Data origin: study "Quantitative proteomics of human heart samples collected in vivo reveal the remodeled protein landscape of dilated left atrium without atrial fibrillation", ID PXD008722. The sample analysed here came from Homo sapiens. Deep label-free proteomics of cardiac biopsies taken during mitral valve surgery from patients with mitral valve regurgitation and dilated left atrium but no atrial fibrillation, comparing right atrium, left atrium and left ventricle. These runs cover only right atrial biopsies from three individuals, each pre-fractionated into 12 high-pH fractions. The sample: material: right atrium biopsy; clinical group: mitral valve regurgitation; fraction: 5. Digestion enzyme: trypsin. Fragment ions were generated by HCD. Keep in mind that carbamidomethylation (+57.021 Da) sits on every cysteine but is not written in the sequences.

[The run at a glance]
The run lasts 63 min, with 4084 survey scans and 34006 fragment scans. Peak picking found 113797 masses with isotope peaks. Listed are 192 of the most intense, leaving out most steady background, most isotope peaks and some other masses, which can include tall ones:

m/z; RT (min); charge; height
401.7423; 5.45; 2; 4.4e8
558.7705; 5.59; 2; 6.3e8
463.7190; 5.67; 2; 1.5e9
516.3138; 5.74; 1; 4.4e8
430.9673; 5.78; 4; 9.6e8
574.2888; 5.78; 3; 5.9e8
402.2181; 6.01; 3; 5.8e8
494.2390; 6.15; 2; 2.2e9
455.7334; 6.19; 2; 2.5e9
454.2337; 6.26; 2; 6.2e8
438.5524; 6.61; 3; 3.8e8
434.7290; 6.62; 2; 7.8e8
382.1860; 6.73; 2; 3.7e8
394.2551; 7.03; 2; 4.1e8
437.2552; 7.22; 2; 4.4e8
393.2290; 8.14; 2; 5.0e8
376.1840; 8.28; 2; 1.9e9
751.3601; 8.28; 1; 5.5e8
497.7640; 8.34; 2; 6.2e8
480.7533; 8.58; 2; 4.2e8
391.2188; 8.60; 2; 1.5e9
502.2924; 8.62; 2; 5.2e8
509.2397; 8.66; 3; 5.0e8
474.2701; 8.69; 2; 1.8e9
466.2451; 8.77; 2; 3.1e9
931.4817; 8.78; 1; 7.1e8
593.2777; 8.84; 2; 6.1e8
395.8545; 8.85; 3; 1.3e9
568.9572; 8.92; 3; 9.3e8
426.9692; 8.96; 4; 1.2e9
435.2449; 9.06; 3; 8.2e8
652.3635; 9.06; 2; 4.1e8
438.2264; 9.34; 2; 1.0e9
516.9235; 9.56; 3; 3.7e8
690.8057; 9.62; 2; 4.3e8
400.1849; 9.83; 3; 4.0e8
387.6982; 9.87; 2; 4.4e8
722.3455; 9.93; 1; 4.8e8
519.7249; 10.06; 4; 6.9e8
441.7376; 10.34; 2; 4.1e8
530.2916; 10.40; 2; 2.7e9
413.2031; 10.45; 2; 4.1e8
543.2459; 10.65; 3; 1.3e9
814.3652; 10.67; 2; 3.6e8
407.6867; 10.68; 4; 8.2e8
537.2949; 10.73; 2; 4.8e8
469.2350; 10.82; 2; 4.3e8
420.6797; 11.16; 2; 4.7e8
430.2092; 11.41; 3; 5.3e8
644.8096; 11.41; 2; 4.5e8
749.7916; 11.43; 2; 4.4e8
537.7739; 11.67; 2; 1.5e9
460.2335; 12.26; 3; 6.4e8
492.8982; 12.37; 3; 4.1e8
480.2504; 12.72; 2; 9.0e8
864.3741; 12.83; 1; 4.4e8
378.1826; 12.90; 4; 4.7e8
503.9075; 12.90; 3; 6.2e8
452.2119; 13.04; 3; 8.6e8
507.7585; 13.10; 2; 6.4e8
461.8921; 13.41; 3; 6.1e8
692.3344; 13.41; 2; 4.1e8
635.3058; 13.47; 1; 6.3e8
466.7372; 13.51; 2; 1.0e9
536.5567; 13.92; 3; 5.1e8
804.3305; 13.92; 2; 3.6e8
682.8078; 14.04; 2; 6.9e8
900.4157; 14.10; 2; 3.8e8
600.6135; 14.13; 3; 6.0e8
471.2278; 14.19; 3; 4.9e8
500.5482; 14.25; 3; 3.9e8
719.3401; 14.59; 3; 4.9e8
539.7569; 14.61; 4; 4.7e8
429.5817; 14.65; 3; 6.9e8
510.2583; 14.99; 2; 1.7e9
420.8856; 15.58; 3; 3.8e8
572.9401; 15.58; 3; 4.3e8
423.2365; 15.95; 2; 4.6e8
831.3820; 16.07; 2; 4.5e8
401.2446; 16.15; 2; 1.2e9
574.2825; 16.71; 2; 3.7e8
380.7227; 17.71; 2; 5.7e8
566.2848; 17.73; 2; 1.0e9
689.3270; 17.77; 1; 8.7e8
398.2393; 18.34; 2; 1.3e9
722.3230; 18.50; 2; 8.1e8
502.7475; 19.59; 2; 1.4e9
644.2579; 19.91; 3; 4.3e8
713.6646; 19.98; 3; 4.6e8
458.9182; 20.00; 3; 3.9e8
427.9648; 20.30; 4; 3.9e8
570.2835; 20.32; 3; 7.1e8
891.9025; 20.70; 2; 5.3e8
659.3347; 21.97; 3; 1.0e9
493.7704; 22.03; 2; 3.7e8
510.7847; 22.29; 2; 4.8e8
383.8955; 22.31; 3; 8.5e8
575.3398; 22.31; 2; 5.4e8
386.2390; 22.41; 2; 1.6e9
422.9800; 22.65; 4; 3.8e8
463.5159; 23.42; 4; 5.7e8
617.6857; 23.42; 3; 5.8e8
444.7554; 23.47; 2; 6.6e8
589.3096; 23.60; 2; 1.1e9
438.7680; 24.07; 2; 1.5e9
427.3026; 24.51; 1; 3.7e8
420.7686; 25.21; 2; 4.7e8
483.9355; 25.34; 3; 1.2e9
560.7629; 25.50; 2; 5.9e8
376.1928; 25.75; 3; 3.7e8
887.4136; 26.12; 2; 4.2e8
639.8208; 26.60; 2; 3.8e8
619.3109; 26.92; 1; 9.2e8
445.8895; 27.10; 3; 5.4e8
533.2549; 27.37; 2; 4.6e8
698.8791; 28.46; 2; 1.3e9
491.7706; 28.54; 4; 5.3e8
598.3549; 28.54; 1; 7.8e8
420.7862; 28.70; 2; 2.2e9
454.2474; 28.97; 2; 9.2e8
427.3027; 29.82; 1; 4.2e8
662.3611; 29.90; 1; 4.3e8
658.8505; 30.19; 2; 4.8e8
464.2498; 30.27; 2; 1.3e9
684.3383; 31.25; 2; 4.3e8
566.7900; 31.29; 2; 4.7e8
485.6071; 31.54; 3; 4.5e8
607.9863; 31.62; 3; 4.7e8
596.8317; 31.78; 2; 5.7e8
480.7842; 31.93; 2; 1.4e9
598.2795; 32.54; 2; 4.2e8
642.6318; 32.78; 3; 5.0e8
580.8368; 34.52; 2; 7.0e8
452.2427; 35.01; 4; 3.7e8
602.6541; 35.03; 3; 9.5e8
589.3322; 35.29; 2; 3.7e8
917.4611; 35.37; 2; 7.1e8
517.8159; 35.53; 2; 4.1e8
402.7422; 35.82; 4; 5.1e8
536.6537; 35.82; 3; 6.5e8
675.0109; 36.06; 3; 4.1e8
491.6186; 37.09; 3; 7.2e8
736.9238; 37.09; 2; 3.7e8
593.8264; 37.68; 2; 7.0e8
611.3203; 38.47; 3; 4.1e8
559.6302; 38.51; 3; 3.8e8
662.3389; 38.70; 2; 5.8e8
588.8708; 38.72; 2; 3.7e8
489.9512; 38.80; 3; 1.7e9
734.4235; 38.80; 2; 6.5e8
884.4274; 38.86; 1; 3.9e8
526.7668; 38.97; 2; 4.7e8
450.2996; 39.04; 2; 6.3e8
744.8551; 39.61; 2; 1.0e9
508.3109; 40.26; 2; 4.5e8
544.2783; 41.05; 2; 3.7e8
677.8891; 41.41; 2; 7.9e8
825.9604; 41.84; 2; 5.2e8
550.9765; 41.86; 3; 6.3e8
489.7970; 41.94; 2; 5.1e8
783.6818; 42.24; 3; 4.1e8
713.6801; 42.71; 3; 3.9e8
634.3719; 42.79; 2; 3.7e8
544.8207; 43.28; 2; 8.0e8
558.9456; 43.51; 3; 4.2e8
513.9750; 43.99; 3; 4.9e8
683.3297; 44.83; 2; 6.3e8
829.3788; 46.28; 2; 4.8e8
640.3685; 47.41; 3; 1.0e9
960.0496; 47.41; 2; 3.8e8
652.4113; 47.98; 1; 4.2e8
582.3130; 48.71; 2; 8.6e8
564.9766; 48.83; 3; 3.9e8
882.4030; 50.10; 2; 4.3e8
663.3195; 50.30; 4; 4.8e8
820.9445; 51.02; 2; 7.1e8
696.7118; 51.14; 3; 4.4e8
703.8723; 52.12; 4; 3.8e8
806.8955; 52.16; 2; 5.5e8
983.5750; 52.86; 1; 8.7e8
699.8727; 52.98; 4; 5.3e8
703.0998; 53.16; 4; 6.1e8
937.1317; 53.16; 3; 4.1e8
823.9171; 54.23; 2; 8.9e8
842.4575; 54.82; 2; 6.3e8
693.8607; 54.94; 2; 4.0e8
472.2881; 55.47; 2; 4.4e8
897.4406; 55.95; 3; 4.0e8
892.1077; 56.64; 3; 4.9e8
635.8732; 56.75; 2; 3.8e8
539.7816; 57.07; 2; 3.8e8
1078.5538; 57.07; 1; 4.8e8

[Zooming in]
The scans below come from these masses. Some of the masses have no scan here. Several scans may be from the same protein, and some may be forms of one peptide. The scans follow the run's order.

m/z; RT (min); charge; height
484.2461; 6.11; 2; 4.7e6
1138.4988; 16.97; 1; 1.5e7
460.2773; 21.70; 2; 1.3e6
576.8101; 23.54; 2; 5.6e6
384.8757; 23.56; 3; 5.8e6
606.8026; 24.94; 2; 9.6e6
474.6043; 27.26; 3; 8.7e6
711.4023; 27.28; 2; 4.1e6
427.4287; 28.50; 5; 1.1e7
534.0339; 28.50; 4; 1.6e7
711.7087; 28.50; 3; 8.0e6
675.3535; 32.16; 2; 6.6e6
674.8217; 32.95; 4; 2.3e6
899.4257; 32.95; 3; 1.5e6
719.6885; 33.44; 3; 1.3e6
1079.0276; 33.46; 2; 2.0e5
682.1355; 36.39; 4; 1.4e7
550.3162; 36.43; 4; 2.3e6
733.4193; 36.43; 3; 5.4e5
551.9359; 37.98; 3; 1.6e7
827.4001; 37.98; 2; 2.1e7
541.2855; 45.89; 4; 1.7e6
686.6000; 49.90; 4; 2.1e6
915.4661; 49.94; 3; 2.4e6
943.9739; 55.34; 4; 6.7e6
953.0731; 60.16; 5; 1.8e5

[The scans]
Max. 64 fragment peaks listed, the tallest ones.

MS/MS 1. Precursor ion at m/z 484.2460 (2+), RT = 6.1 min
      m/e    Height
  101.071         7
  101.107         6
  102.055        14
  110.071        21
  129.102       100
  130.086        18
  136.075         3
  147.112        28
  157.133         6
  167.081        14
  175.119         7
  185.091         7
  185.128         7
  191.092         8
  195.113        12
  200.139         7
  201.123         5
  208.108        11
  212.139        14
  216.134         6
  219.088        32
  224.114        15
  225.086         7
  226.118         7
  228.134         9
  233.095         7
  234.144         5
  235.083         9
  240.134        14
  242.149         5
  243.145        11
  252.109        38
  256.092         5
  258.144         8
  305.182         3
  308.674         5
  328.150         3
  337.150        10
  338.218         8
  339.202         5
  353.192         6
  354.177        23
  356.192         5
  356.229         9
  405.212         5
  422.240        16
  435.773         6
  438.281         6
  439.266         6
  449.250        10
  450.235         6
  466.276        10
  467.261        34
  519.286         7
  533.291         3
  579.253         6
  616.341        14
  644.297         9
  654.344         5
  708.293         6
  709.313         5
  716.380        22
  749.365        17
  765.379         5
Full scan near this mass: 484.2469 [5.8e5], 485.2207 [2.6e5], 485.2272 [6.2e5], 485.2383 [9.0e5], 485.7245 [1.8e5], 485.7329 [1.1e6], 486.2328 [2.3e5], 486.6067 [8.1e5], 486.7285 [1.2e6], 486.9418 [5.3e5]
Proposed peptides:
* SPHEQEIK, 90%
Source protein: Ryanodine receptor 1 (RYR1, P21817)
Explained peaks:
| m/z | ion |
|---|---|
| 101.071 | Q immonium |
| 101.107 | K immonium |
| 102.055 | E immonium |
| 110.071 | H immonium |
| 129.102 | y1-H2O |
| 130.086 | y1-NH3 |
| 147.112 | y1 |
| 167.081 | b2-H2O |
| 185.091 | b2 |
| 579.253 | b5 |
| 708.293 | b6 |
| 765.379 | y6-H2O |

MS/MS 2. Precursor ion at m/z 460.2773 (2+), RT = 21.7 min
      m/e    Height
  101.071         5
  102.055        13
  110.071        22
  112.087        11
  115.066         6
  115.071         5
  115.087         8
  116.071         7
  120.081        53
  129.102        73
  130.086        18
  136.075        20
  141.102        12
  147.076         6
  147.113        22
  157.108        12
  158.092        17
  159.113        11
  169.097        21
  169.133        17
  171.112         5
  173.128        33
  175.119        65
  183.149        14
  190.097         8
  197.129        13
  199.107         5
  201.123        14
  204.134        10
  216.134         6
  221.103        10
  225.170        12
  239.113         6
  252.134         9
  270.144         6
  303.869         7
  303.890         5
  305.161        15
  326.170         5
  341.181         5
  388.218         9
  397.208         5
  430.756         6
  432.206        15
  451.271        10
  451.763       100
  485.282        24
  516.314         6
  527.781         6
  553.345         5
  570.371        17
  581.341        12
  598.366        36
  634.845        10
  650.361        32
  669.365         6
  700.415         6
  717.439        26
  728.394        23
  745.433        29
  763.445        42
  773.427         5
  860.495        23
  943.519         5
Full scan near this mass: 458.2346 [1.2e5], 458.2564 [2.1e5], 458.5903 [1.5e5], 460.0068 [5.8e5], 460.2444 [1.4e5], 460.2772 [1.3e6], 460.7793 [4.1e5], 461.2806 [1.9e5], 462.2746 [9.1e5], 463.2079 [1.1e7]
Proposed peptides:
* RISQLFR, 98%
Source protein: Ras-interacting protein 1 (RASIP1, Q5U651)
Explained peaks:
| m/z | ion |
|---|---|
| 101.071 | Q immonium |
| 112.087 | R-NH3 immonium |
| 120.081 | F immonium |
| 157.108 | y1-H2O |
| 158.092 | y1-NH3 |
| 173.128 | internal IS-CO |
| 175.119 | y1 |
| 201.123 | internal IS |
| 305.161 | y2-NH3 |
| 451.271 | parent-H2O++ |
| 451.763 | parent-NH3++ |
| 485.282 | b4 |
| 570.371 | a5 |
| 581.341 | b5-NH3 |
| 598.366 | b5 |
| 650.361 | y5 |
| 717.439 | a6 |
| 745.433 | b6 |
| 763.445 | y6 |

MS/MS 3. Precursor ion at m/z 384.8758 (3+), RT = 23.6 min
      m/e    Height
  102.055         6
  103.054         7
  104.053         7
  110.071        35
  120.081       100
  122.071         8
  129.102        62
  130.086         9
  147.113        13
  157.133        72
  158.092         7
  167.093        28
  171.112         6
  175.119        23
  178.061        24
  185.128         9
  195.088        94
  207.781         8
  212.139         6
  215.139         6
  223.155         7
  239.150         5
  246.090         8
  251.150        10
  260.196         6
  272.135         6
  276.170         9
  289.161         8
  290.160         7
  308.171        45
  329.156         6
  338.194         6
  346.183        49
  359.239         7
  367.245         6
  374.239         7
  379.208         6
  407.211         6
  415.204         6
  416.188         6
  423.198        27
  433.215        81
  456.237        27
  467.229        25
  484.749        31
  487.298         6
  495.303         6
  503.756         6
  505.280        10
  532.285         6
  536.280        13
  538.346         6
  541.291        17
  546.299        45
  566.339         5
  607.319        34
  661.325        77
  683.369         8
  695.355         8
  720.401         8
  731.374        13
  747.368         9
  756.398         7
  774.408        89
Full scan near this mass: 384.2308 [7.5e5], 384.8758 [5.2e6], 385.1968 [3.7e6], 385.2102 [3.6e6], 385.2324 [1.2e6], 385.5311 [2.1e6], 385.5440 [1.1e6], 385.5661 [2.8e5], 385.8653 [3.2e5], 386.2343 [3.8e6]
Proposed peptides:
* ALGHLDLSGNR, 99%
Source protein: Leucine-rich alpha-2-glycoprotein (LRG1, P02750)
Explained peaks:
| m/z | ion |
|---|---|
| 110.071 | H immonium |
| 157.133 | a2 |
| 158.092 | y1-NH3 |
| 167.093 | internal GH-CO |
| 171.112 | internal LG |
| 175.119 | y1 |
| 185.128 | b2 |
| 195.088 | internal GH |
| 223.155 | internal HL-CO |
| 251.150 | internal HL |
| 272.135 | y2-NH3 |
| 289.161 | y2 |
| 308.171 | internal LGH |
| 329.156 | y3-NH3 |
| 346.183 | y3 |
| 379.208 | b4 |
| 415.204 | y4-H2O |
| 416.188 | y4-NH3 |
| 423.198 | internal GHLD |
| 433.215 | y4 |
| 456.237 | y8++ |
| 484.749 | y9++ |
| 532.285 | y10-H2O++ |
| 541.291 | y10++ |
| 546.299 | y5 |
| 607.319 | b6 |
| 661.325 | y6 |
| 720.401 | b7 |
| 756.398 | y7-H2O |
| 774.408 | y7 |

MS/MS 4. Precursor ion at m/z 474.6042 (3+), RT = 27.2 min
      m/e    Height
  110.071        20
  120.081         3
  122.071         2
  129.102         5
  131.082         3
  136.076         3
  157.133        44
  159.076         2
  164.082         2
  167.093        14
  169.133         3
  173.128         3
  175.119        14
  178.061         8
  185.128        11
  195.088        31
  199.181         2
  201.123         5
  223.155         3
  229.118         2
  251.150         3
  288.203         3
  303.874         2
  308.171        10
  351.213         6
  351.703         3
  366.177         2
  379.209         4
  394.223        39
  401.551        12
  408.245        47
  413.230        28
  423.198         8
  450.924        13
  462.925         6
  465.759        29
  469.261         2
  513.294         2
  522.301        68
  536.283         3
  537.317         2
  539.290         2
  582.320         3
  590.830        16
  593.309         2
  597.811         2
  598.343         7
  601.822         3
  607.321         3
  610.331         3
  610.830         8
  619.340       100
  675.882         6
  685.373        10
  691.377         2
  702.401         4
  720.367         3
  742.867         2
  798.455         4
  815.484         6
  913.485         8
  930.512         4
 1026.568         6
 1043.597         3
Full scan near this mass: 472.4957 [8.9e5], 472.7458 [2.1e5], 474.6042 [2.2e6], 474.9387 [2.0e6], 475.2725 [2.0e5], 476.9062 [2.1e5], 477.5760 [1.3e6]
Relative to scan 3, the neutral mass is about 269.19 Da heavier. Shared peaks include scan 3's b2, b4, b6 and y1. Shifted by that mass, divided by the ion's charge: that scan's y4 to 702.401 (y6 here), y5 to 815.484 (y7 here), y6 to 930.512 (y8 here), y7 to 1043.597 (y9 here), y8++ to 590.830 (y10++ here).
Proposed peptides:
* ALGHLDLSGNRLR, 99%
Source protein: Leucine-rich alpha-2-glycoprotein (LRG1, P02750)
Explained peaks:
| m/z | ion |
|---|---|
| 110.071 | H immonium |
| 157.133 | a2 |
| 167.093 | internal GH-CO |
| 173.128 | internal LS-CO |
| 175.119 | y1 |
| 185.128 | b2 |
| 195.088 | internal GH |
| 201.123 | internal LS |
| 223.155 | internal HL-CO |
| 229.118 | internal LD |
| 251.150 | internal HL |
| 288.203 | y2 |
| 308.171 | internal LGH |
| 351.213 | a4 |
| 351.703 | y6++ |
| 366.177 | internal HLD |
| 379.209 | b4 |
| 394.223 | y10+++ |
| 408.245 | y7++ |
| 413.230 | y11+++ |
| 423.198 | internal GHLD |
| 450.924 | y12+++ |
| 465.759 | y8++ |
| 513.294 | y9-H2O++ |
| 522.301 | y9++ |
| 582.320 | y10-NH3++ |
| 590.830 | y10++ |
| 598.343 | y5-NH3 |
| 607.321 | b6 |
| 610.331 | y11-H2O++ |
| 610.830 | y11-NH3++ |
| 619.340 | y11++ |
| 675.882 | y12++ |
| 685.373 | y6-NH3 |
| 702.401 | y6 |
| 798.455 | y7-NH3 |
| 815.484 | y7 |
| 913.485 | y8-NH3 |
| 930.512 | y8 |
| 1026.568 | y9-NH3 |
| 1043.597 | y9 |

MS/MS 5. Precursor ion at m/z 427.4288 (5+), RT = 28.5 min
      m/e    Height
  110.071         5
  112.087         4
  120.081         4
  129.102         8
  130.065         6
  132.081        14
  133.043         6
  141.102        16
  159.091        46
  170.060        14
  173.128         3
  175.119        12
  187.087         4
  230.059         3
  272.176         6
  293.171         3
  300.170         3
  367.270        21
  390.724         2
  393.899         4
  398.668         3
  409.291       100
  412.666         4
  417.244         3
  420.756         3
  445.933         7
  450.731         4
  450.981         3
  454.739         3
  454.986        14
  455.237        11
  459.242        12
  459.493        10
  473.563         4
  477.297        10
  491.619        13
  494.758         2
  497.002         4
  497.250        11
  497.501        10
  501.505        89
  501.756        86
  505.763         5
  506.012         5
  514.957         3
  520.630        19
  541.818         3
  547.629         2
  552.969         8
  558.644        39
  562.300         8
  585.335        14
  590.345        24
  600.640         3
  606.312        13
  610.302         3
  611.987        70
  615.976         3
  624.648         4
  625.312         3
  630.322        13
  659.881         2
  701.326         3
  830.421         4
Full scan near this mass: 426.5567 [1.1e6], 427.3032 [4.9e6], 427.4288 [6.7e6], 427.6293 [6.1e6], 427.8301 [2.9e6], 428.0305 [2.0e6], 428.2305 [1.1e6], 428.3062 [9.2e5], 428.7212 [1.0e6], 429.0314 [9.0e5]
Proposed peptides:
* LWCNSHRPELVRPALER, 99%
Source protein: Aldo-keto reductase family 1 member C1 (AKR1C1, Q04828)
Explained peaks:
| m/z | ion |
|---|---|
| 110.071 | H immonium |
| 112.087 | R-NH3 immonium |
| 133.043 | C(cam) immonium |
| 159.091 | W immonium |
| 175.119 | y1 |
| 272.176 | a2 |
| 293.171 | y5++ |
| 300.170 | b2 |
| 393.899 | y10+++ |
| 417.244 | y3 |
| 420.756 | y7++ |
| 445.933 | y11+++ |
| 477.297 | y8++ |
| 491.619 | y12+++ |
| 520.630 | y13+++ |
| 541.818 | y9++ |
| 558.644 | y14+++ |
| 585.335 | y5 |
| 590.345 | y10++ |
| 611.987 | y15+++ |
| 659.881 | y11-NH3++ |

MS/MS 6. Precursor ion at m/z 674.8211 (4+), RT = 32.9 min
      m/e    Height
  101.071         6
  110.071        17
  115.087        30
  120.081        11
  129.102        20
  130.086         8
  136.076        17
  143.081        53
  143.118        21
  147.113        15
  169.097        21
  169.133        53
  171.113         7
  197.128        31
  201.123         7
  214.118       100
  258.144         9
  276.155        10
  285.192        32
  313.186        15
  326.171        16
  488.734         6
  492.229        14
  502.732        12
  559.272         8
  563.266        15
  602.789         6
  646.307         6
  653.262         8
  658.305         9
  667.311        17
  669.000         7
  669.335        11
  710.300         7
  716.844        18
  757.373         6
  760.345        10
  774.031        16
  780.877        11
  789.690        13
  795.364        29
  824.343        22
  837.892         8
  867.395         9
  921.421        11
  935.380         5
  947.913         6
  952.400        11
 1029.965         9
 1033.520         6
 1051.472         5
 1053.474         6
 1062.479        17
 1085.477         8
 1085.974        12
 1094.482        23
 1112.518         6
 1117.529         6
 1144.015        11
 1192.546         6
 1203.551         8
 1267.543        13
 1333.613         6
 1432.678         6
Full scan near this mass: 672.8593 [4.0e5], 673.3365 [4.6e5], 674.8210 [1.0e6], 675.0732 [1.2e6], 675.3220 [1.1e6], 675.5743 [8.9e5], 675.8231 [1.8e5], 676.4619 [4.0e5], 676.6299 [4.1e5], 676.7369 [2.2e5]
Proposed peptides:
* AAAVPVEFQEHHLSEVQNM(ox)ASEEK, 99%
Source protein: Isocitrate dehydrogenase [NAD] subunit beta, mitochondrial (IDH3B, O43837)
Explained peaks:
| m/z | ion |
|---|---|
| 101.071 | Q immonium |
| 110.071 | H immonium |
| 115.087 | a2 |
| 120.081 | F immonium |
| 129.102 | y1-H2O |
| 130.086 | y1-NH3 |
| 143.081 | b2 |
| 143.118 | internal AV-CO |
| 147.113 | y1 |
| 169.133 | internal VP-CO |
| 171.113 | internal AV |
| 197.128 | internal VP |
| 201.123 | internal LS |
| 214.118 | b3 |
| 258.144 | y2-H2O |
| 276.155 | y2 |
| 285.192 | a4 |
| 313.186 | b4 |
| 326.171 | internal PVE |
| 492.229 | y4 |
| 563.266 | y5 |
| 646.307 | y6-CH4SO |
| 710.300 | y6 |
| 760.345 | y7-CH4SO |
| 795.364 | y20+++ |
| 824.343 | y7 |
| 935.380 | y8-NH3 |
| 947.913 | y16-NH3++ |
| 952.400 | y8 |
| 1029.965 | y17++ |
| 1051.472 | y9 |
| 1062.479 | y18-CH4SO++ |
| 1085.477 | y18-H2O++ |
| 1085.974 | y18-NH3++ |
| 1094.482 | y18++ |
| 1144.015 | y19++ |
| 1192.546 | y20++ |
| 1203.551 | y11-CH4SO |
| 1267.543 | y11 |

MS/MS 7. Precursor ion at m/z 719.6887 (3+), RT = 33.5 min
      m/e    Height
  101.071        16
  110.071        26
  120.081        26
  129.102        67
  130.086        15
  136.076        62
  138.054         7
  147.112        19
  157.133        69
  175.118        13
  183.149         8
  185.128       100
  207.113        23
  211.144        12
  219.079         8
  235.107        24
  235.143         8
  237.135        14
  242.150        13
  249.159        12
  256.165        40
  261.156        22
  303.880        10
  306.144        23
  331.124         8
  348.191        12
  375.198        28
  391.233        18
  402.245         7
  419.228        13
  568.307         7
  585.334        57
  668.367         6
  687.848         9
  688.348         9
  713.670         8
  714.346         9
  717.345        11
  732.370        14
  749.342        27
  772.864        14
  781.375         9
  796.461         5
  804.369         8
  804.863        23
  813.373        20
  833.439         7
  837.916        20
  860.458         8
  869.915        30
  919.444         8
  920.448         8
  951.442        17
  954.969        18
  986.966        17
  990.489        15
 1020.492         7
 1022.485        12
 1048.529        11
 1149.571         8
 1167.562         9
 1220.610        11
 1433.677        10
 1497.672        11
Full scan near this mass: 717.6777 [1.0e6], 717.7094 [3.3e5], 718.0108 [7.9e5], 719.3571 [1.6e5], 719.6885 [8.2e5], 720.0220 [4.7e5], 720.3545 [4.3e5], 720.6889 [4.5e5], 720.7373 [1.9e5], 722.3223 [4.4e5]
Proposed peptides:
* IAAYLQSDQFCKM(ox)PINNK, 99%
Source protein: Glutathione S-transferase Mu 3 (GSTM3, P21266)
Explained peaks:
| m/z | ion |
|---|---|
| 101.071 | Q immonium |
| 120.081 | F immonium |
| 129.102 | y1-H2O |
| 130.086 | y1-NH3 |
| 136.076 | Y immonium |
| 147.112 | y1 |
| 157.133 | a2 |
| 183.149 | internal PI-CO |
| 185.128 | b2 |
| 207.113 | internal AY-CO |
| 211.144 | internal PI |
| 235.107 | internal AY |
| 242.150 | internal LQ |
| 256.165 | b3 |
| 261.156 | y2 |
| 306.144 | internal AAY |
| 331.124 | internal QSD |
| 348.191 | internal AYL |
| 375.198 | y3 |
| 391.233 | a4 |
| 419.228 | b4 |
| 568.307 | y5-NH3 |
| 585.334 | y5 |
| 668.367 | y6-CH4SO |
| 717.345 | y12-CH4SO++ |
| 732.370 | y6 |
| 749.342 | y12++ |
| 781.375 | y13-CH4SO++ |
| 796.461 | y7-CH4SO |
| 804.369 | y13-H2O++ |
| 804.863 | y13-NH3++ |
| 813.373 | y13++ |
| 837.916 | y14-CH4SO++ |
| 860.458 | y7 |
| 869.915 | y14++ |
| 919.444 | y15-CH4SO++ |
| 951.442 | y15++ |
| 954.969 | y16-CH4SO++ |
| 986.966 | y16++ |
| 990.489 | b9 |
| 1020.492 | y8 |
| 1022.485 | y17++ |
| 1167.562 | y9 |
| 1433.677 | y12-CH4SO |
| 1497.672 | y12 |

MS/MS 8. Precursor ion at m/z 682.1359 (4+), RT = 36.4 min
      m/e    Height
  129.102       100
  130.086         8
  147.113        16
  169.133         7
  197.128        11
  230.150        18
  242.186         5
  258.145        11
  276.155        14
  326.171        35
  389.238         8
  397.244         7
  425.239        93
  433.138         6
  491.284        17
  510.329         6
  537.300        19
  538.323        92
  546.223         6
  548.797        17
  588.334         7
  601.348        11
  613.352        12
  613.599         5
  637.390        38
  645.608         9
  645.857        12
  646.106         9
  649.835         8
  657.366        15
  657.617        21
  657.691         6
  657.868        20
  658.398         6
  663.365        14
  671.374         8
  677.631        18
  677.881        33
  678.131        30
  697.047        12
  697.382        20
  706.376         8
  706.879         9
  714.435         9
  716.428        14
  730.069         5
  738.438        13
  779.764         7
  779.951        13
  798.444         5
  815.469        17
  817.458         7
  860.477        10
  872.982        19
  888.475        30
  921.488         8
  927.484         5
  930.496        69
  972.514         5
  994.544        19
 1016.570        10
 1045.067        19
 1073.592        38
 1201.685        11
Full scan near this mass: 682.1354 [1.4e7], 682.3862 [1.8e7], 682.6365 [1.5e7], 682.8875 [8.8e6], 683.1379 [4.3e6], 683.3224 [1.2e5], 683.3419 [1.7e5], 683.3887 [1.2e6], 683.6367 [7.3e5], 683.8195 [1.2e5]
Proposed peptides: none found

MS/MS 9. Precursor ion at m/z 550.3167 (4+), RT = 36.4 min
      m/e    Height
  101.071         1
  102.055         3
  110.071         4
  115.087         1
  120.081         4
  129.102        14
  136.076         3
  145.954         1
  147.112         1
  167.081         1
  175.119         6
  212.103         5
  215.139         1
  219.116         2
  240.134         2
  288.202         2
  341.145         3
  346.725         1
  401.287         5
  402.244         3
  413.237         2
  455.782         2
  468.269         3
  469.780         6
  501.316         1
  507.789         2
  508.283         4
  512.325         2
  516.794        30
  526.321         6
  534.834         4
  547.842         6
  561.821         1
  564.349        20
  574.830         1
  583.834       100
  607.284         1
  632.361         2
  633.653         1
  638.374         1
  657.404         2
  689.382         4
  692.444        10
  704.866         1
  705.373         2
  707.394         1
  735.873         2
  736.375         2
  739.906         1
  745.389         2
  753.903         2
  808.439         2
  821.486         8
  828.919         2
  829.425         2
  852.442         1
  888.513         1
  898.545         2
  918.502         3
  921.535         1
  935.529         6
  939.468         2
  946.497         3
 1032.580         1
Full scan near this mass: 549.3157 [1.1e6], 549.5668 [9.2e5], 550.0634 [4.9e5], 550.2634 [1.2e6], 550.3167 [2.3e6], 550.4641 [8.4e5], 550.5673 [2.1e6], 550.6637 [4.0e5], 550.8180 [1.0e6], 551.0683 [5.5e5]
Proposed peptides:
* SRRPQVTLLDPNEKYLLR, 99%
Source protein: NADH-cytochrome b5 reductase 1 (CYB5R1, Q9UHQ9)
Explained peaks:
| m/z | ion |
|---|---|
| 101.071 | Q immonium |
| 102.055 | E immonium |
| 136.076 | Y immonium |
| 175.119 | y1 |
| 212.103 | internal PN |
| 215.139 | internal TL |
| 288.202 | y2 |
| 341.145 | internal PNE |
| 346.725 | y5++ |
| 401.287 | y3 |
| 402.244 | y6-H2O++ |
| 413.237 | b7++ |
| 468.269 | y7++ |
| 469.780 | b8++ |
| 507.789 | y8-H2O++ |
| 508.283 | y8-NH3++ |
| 516.794 | y8++ |
| 526.321 | b9++ |
| 564.349 | y4 |
| 574.830 | b10-H2O++ |
| 583.834 | b10++ |
| 632.361 | b11++ |
| 689.382 | b12++ |
| 692.444 | y5 |
| 707.394 | b6-NH3 |
| 745.389 | b13-NH3++ |
| 753.903 | b13++ |
| 808.439 | b7-NH3 |
| 821.486 | y6 |
| 918.502 | y7-NH3 |
| 935.529 | y7 |
| 1032.580 | y8 |

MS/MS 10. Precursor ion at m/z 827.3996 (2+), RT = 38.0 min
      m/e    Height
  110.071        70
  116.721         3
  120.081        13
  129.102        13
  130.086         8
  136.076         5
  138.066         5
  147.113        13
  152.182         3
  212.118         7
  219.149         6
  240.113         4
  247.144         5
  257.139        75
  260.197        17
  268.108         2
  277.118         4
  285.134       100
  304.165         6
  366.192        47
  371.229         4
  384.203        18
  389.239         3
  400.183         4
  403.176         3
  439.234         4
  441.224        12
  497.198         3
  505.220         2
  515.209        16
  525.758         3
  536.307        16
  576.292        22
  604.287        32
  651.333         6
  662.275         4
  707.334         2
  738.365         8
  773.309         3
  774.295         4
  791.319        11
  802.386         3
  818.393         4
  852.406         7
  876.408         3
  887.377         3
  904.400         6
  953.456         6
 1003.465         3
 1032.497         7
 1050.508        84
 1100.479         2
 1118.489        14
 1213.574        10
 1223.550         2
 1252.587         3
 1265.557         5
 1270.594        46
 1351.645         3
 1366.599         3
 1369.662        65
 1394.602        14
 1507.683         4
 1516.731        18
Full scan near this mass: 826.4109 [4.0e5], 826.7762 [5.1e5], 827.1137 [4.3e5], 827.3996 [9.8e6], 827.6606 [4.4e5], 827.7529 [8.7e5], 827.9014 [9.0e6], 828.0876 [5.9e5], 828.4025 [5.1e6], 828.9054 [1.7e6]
Proposed peptides:
* HFVGYPTNSDFELK, 99%
Source protein: Prostaglandin reductase 1 (PTGR1, Q14914)
Explained peaks:
| m/z | ion |
|---|---|
| 110.071 | H immonium |
| 120.081 | F immonium |
| 129.102 | y1-H2O |
| 130.086 | y1-NH3 |
| 136.076 | Y immonium |
| 147.113 | y1 |
| 219.149 | internal FV-CO |
| 247.144 | internal FV |
| 257.139 | a2 |
| 260.197 | y2 |
| 277.118 | internal FE |
| 285.134 | b2 |
| 304.165 | internal FVG |
| 366.192 | b3-H2O |
| 371.229 | y3-H2O |
| 384.203 | b3 |
| 389.239 | y3 |
| 400.183 | internal PTNS |
| 441.224 | b4 |
| 515.209 | internal PTNSD |
| 525.758 | y9++ |
| 536.307 | y4 |
| 576.292 | a5 |
| 604.287 | b5 |
| 651.333 | y5 |
| 662.275 | internal PTNSDF |
| 738.365 | y6 |
| 802.386 | b7 |
| 818.393 | parent-H2O++ |
| 852.406 | y7 |
| 953.456 | y8 |
| 1003.465 | b9 |
| 1032.497 | y9-H2O |
| 1050.508 | y9 |
| 1100.479 | b10-H2O |
| 1118.489 | b10 |
| 1213.574 | y10 |
| 1252.587 | y11-H2O |
| 1265.557 | b11 |
| 1270.594 | y11 |
| 1351.645 | y12-H2O |
| 1366.599 | a12 |
| 1369.662 | y12 |
| 1394.602 | b12 |
| 1507.683 | b13 |
| 1516.731 | y13 |

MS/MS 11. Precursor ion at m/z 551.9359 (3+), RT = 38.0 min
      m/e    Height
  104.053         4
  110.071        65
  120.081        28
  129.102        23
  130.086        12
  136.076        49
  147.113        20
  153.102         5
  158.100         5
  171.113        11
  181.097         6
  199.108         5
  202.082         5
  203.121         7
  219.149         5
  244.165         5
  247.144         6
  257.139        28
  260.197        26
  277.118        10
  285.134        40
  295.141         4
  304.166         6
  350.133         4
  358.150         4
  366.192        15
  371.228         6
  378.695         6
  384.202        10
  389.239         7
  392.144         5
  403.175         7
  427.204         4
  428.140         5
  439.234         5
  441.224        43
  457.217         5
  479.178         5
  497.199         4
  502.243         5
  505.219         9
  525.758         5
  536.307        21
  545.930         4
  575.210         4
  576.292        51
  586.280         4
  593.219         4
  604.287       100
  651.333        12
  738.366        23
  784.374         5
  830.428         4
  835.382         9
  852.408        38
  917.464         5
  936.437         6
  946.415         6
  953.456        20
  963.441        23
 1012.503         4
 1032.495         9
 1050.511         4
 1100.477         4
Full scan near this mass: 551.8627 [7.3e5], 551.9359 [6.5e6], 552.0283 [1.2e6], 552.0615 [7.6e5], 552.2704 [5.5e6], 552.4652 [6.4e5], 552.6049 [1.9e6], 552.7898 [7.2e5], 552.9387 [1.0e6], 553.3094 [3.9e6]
Same neutral mass as scan 10, in a different charge state and at about the same time. Shared peaks include that scan's y3, y4, y5, y6, y7, y8, y9 and y9++.
Proposed peptides:
* HFVGYPTNSDFELK, 99%
Source protein: Prostaglandin reductase 1 (PTGR1, Q14914)
Explained peaks:
| m/z | ion |
|---|---|
| 110.071 | H immonium |
| 120.081 | F immonium |
| 129.102 | y1-H2O |
| 130.086 | y1-NH3 |
| 136.076 | Y immonium |
| 147.113 | y1 |
| 171.113 | internal PT-CO |
| 181.097 | internal PT-H2O |
| 199.108 | internal PT |
| 202.082 | internal NS |
| 219.149 | internal FV-CO |
| 247.144 | internal FV |
| 257.139 | a2 |
| 260.197 | y2 |
| 277.118 | internal FE |
| 285.134 | b2 |
| 304.166 | internal FVG |
| 350.133 | internal SDF |
| 366.192 | b3-H2O |
| 371.228 | y3-H2O |
| 384.202 | b3 |
| 389.239 | y3 |
| 392.144 | internal DFE |
| 441.224 | b4 |
| 479.178 | internal SDFE |
| 525.758 | y9++ |
| 536.307 | y4 |
| 545.930 | parent-H2O+++ |
| 576.292 | a5 |
| 586.280 | b5-H2O |
| 604.287 | b5 |
| 651.333 | y5 |
| 738.366 | y6 |
| 784.374 | b7-H2O |
| 835.382 | y7-NH3 |
| 852.408 | y7 |
| 936.437 | y8-NH3 |
| 953.456 | y8 |
| 1032.495 | y9-H2O |
| 1050.511 | y9 |
| 1100.477 | b10-H2O |

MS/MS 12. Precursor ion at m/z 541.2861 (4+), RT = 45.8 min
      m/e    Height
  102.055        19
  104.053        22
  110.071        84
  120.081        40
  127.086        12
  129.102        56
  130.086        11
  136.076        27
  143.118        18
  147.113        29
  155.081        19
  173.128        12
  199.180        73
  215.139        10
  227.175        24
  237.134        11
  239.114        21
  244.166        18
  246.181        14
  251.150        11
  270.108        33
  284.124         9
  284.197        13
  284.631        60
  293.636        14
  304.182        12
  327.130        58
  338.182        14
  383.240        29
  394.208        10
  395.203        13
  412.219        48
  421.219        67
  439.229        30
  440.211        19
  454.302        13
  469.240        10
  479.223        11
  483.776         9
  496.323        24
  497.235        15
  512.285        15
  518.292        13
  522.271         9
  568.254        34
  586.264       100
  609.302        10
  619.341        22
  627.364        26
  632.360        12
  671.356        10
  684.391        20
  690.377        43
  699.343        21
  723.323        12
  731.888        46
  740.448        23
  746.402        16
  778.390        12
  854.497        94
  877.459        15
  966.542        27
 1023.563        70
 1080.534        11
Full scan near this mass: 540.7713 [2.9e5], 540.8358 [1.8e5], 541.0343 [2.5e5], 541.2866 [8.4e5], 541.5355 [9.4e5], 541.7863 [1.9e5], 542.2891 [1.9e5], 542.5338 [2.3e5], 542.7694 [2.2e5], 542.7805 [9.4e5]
Proposed peptides: unknown

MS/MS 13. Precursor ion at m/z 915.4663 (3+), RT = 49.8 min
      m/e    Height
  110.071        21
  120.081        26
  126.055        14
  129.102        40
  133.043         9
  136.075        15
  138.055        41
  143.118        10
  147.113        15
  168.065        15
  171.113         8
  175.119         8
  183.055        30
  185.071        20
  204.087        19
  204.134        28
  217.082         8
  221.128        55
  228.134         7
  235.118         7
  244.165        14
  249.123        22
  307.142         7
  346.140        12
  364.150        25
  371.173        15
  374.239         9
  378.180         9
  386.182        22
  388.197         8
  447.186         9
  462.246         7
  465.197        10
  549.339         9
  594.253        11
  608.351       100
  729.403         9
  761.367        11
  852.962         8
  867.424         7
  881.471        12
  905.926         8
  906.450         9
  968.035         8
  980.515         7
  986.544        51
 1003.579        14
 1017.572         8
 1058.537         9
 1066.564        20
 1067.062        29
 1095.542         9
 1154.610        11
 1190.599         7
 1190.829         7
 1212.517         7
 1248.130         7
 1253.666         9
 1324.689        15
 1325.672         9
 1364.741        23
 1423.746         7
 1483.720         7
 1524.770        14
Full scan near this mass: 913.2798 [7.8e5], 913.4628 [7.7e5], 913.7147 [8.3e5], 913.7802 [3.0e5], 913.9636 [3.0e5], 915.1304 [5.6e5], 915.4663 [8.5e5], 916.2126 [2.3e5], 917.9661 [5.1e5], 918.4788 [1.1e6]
Proposed peptides:
* TFDTFCPLGPALVTKDSVADPHNLK isolated at M+1, 99%
Source protein: Oxaloacetate tautomerase FAHD2A, mitochondrial (FAHD2A, Q96GK7) (or a close relative)
Explained peaks:
| m/z | ion |
|---|---|
| 110.071 | H immonium |
| 120.081 | F immonium |
| 129.102 | y1-H2O |
| 133.043 | C(cam) immonium |
| 143.118 | internal LG-CO |
| 147.113 | y1 |
| 171.113 | internal LG |
| 217.082 | internal DT |
| 221.128 | a2 |
| 228.134 | internal NL |
| 235.118 | internal PH |
| 249.123 | b2 |
| 346.140 | b3-H2O |
| 364.150 | b3 |
| 371.173 | internal CPL |
| 374.239 | y3 |
| 447.186 | b4-H2O |
| 462.246 | internal PHNL |
| 465.197 | b4 |
| 549.339 | internal PLGPAL |
| 594.253 | b5-H2O |
| 608.351 | y5 |
| 852.962 | y16++ |
| 881.471 | y17++ |
| 980.515 | y9 |
| 986.544 | y19++ |
| 1066.564 | y20++ |
| 1067.062 | y20++ isotope |
| 1095.542 | y10 |
| 1248.130 | y23++ |
| 1324.689 | y12 |
| 1423.746 | y13 |

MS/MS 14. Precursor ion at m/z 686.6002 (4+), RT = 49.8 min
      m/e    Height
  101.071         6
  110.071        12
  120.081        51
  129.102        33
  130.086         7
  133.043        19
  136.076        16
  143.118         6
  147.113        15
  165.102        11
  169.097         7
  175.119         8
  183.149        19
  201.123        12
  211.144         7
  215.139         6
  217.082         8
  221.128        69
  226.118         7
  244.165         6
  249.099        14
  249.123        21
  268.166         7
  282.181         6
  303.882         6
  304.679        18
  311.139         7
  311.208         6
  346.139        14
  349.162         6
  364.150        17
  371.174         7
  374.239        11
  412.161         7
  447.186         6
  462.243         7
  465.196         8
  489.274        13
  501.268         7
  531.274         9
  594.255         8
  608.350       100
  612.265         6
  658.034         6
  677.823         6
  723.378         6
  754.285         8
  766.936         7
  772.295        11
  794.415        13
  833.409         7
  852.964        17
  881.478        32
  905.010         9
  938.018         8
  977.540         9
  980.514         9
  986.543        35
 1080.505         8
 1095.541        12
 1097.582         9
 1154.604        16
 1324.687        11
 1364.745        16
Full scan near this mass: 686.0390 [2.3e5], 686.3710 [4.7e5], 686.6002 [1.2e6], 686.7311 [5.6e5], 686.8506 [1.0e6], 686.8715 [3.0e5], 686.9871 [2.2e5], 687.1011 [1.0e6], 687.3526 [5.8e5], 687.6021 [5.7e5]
Proposed peptides:
* TFDTFCPLGPALVTKDSVADPHNLK, 99%
Source protein: Oxaloacetate tautomerase FAHD2A, mitochondrial (FAHD2A, Q96GK7) (or a close relative)
Explained peaks:
| m/z | ion |
|---|---|
| 110.071 | H immonium |
| 120.081 | F immonium |
| 129.102 | y1-H2O |
| 130.086 | y1-NH3 |
| 133.043 | C(cam) immonium |
| 147.113 | y1 |
| 169.097 | internal PA |
| 183.149 | internal PL-CO |
| 201.123 | internal VT |
| 211.144 | internal PL |
| 217.082 | internal DT |
| 221.128 | a2 |
| 226.118 | internal GPA |
| 249.123 | b2 |
| 268.166 | internal PLG |
| 282.181 | internal PAL |
| 304.679 | y5++ |
| 346.139 | b3-H2O |
| 349.162 | internal PHN |
| 364.150 | b3 |
| 371.174 | internal CPL |
| 374.239 | y3 |
| 447.186 | b4-H2O |
| 462.243 | internal PHNL |
| 465.196 | b4 |
| 594.255 | b5-H2O |
| 608.350 | y5 |
| 612.265 | b5 |
| 658.034 | y19+++ |
| 723.378 | y6 |
| 754.285 | b6-H2O |
| 772.295 | b6 |
| 794.415 | y7 |
| 852.964 | y16++ |
| 881.478 | y17++ |
| 938.018 | y18++ |
| 977.540 | y19-H2O++ |
| 980.514 | y9 |
| 986.543 | y19++ |
| 1095.541 | y10 |
| 1324.687 | y12 |

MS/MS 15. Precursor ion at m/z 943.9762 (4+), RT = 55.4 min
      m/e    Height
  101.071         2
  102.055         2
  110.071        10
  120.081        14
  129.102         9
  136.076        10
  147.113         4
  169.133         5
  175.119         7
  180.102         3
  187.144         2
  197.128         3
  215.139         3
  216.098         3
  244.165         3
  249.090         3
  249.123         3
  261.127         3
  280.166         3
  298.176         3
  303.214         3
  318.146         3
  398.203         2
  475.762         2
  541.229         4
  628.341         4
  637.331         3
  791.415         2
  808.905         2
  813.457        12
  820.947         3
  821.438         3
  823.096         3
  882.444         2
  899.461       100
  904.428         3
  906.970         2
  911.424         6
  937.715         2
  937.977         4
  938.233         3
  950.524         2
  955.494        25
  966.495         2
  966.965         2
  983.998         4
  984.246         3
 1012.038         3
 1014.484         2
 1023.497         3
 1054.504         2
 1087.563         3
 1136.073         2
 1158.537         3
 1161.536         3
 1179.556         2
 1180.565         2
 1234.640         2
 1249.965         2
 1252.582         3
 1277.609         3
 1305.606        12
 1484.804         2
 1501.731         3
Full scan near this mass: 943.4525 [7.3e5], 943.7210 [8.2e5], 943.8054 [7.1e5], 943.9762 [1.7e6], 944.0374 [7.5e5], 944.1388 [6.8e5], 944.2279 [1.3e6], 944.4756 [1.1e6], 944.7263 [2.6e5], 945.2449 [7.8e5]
Proposed peptides:
* SQAEDVRVEGSFPVTM(ox)LPGDGVGPELMHAVKEVFK isolated at M+1, 90%
Source protein: Isocitrate dehydrogenase [NAD] subunit beta, mitochondrial (IDH3B, O43837)
Explained peaks:
| m/z | ion |
|---|---|
| 101.071 | Q immonium |
| 102.055 | E immonium |
| 110.071 | H immonium |
| 120.081 | F immonium |
| 129.102 | y1-H2O |
| 147.113 | y1 |
| 197.128 | y3++ |
| 216.098 | b2 |
| 280.166 | internal PVT-H2O |
| 298.176 | internal PVT |
| 637.331 | y18+++ |
| 820.947 | y15++ |
| 823.096 | y23+++ |
| 906.970 | y17++ |
| 955.494 | y18++ |
| 1012.038 | y19++ |
| 1014.484 | b9 |
| 1136.073 | y21++ |
| 1158.537 | b11 |
| 1277.609 | a12 |
| 1305.606 | b12 |
| 1484.804 | y13 |
| 1501.731 | b14 |

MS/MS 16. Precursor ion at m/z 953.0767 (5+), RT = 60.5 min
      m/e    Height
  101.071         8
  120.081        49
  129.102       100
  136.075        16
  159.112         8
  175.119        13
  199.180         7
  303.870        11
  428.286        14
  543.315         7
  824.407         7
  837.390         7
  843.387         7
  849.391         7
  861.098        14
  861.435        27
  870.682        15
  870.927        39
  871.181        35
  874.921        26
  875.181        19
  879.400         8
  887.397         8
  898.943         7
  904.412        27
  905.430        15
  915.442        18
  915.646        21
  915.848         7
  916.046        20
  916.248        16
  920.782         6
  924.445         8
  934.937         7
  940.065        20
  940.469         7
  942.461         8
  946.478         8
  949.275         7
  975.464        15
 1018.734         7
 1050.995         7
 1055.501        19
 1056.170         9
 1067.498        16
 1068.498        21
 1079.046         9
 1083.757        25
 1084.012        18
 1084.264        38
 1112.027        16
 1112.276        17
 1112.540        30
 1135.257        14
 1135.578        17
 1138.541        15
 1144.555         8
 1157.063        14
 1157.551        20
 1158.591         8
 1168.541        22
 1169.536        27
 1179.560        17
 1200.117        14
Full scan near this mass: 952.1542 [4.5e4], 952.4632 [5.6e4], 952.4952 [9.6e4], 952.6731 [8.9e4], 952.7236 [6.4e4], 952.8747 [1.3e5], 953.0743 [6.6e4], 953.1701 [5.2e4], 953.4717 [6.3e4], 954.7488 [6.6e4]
Proposed peptides: unidentified

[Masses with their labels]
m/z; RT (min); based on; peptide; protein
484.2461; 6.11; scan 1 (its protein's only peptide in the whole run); SPHEQEIK; RYR1 (rests on one peptide)
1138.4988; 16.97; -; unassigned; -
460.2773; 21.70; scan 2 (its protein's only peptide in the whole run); RISQLFR; RASIP1 (rests on one peptide)
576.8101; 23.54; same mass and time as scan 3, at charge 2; ALGHLDLSGNR; LRG1
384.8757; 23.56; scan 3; ALGHLDLSGNR; LRG1
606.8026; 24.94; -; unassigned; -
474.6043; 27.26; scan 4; ALGHLDLSGNRLR; LRG1
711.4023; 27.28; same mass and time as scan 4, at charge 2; ALGHLDLSGNRLR; LRG1
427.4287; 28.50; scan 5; LWCNSHRPELVRPALER; AKR1C1
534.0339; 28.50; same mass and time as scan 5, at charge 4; LWCNSHRPELVRPALER; AKR1C1
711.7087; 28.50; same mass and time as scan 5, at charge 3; LWCNSHRPELVRPALER; AKR1C1
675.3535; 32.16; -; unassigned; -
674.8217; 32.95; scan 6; AAAVPVEFQEHHLSEVQNM(ox)ASEEK; IDH3B
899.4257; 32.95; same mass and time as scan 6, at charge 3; AAAVPVEFQEHHLSEVQNM(ox)ASEEK; IDH3B
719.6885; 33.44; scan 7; IAAYLQSDQFCKM(ox)PINNK; GSTM3
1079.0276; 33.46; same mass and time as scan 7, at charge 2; IAAYLQSDQFCKM(ox)PINNK; GSTM3
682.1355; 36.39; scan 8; unassigned; -
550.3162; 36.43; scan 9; SRRPQVTLLDPNEKYLLR; CYB5R1
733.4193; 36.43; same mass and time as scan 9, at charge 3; SRRPQVTLLDPNEKYLLR; CYB5R1
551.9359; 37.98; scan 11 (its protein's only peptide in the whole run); HFVGYPTNSDFELK; PTGR1 (rests on one peptide)
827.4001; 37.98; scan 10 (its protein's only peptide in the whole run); HFVGYPTNSDFELK; PTGR1 (rests on one peptide)
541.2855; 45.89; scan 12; unassigned; -
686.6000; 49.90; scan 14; TFDTFCPLGPALVTKDSVADPHNLK; FAHD2A (or a close relative)
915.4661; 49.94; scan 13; TFDTFCPLGPALVTKDSVADPHNLK isolated at M+1; FAHD2A (or a close relative)
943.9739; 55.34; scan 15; SQAEDVRVEGSFPVTM(ox)LPGDGVGPELMHAVKEVFK isolated at M+1; IDH3B
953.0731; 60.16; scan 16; unassigned; -

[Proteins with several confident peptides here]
- Scans 3 and 4: 2 peptides of Leucine-rich alpha-2-glycoprotein (LRG1, P02750). These scans cover residues 165-177 of its 347 residues.
- Scans 6 and 15: 2 peptides of Isocitrate dehydrogenase [NAD] subunit beta, mitochondrial (IDH3B, O43837). These scans cover residues 38-96 of its 385 residues.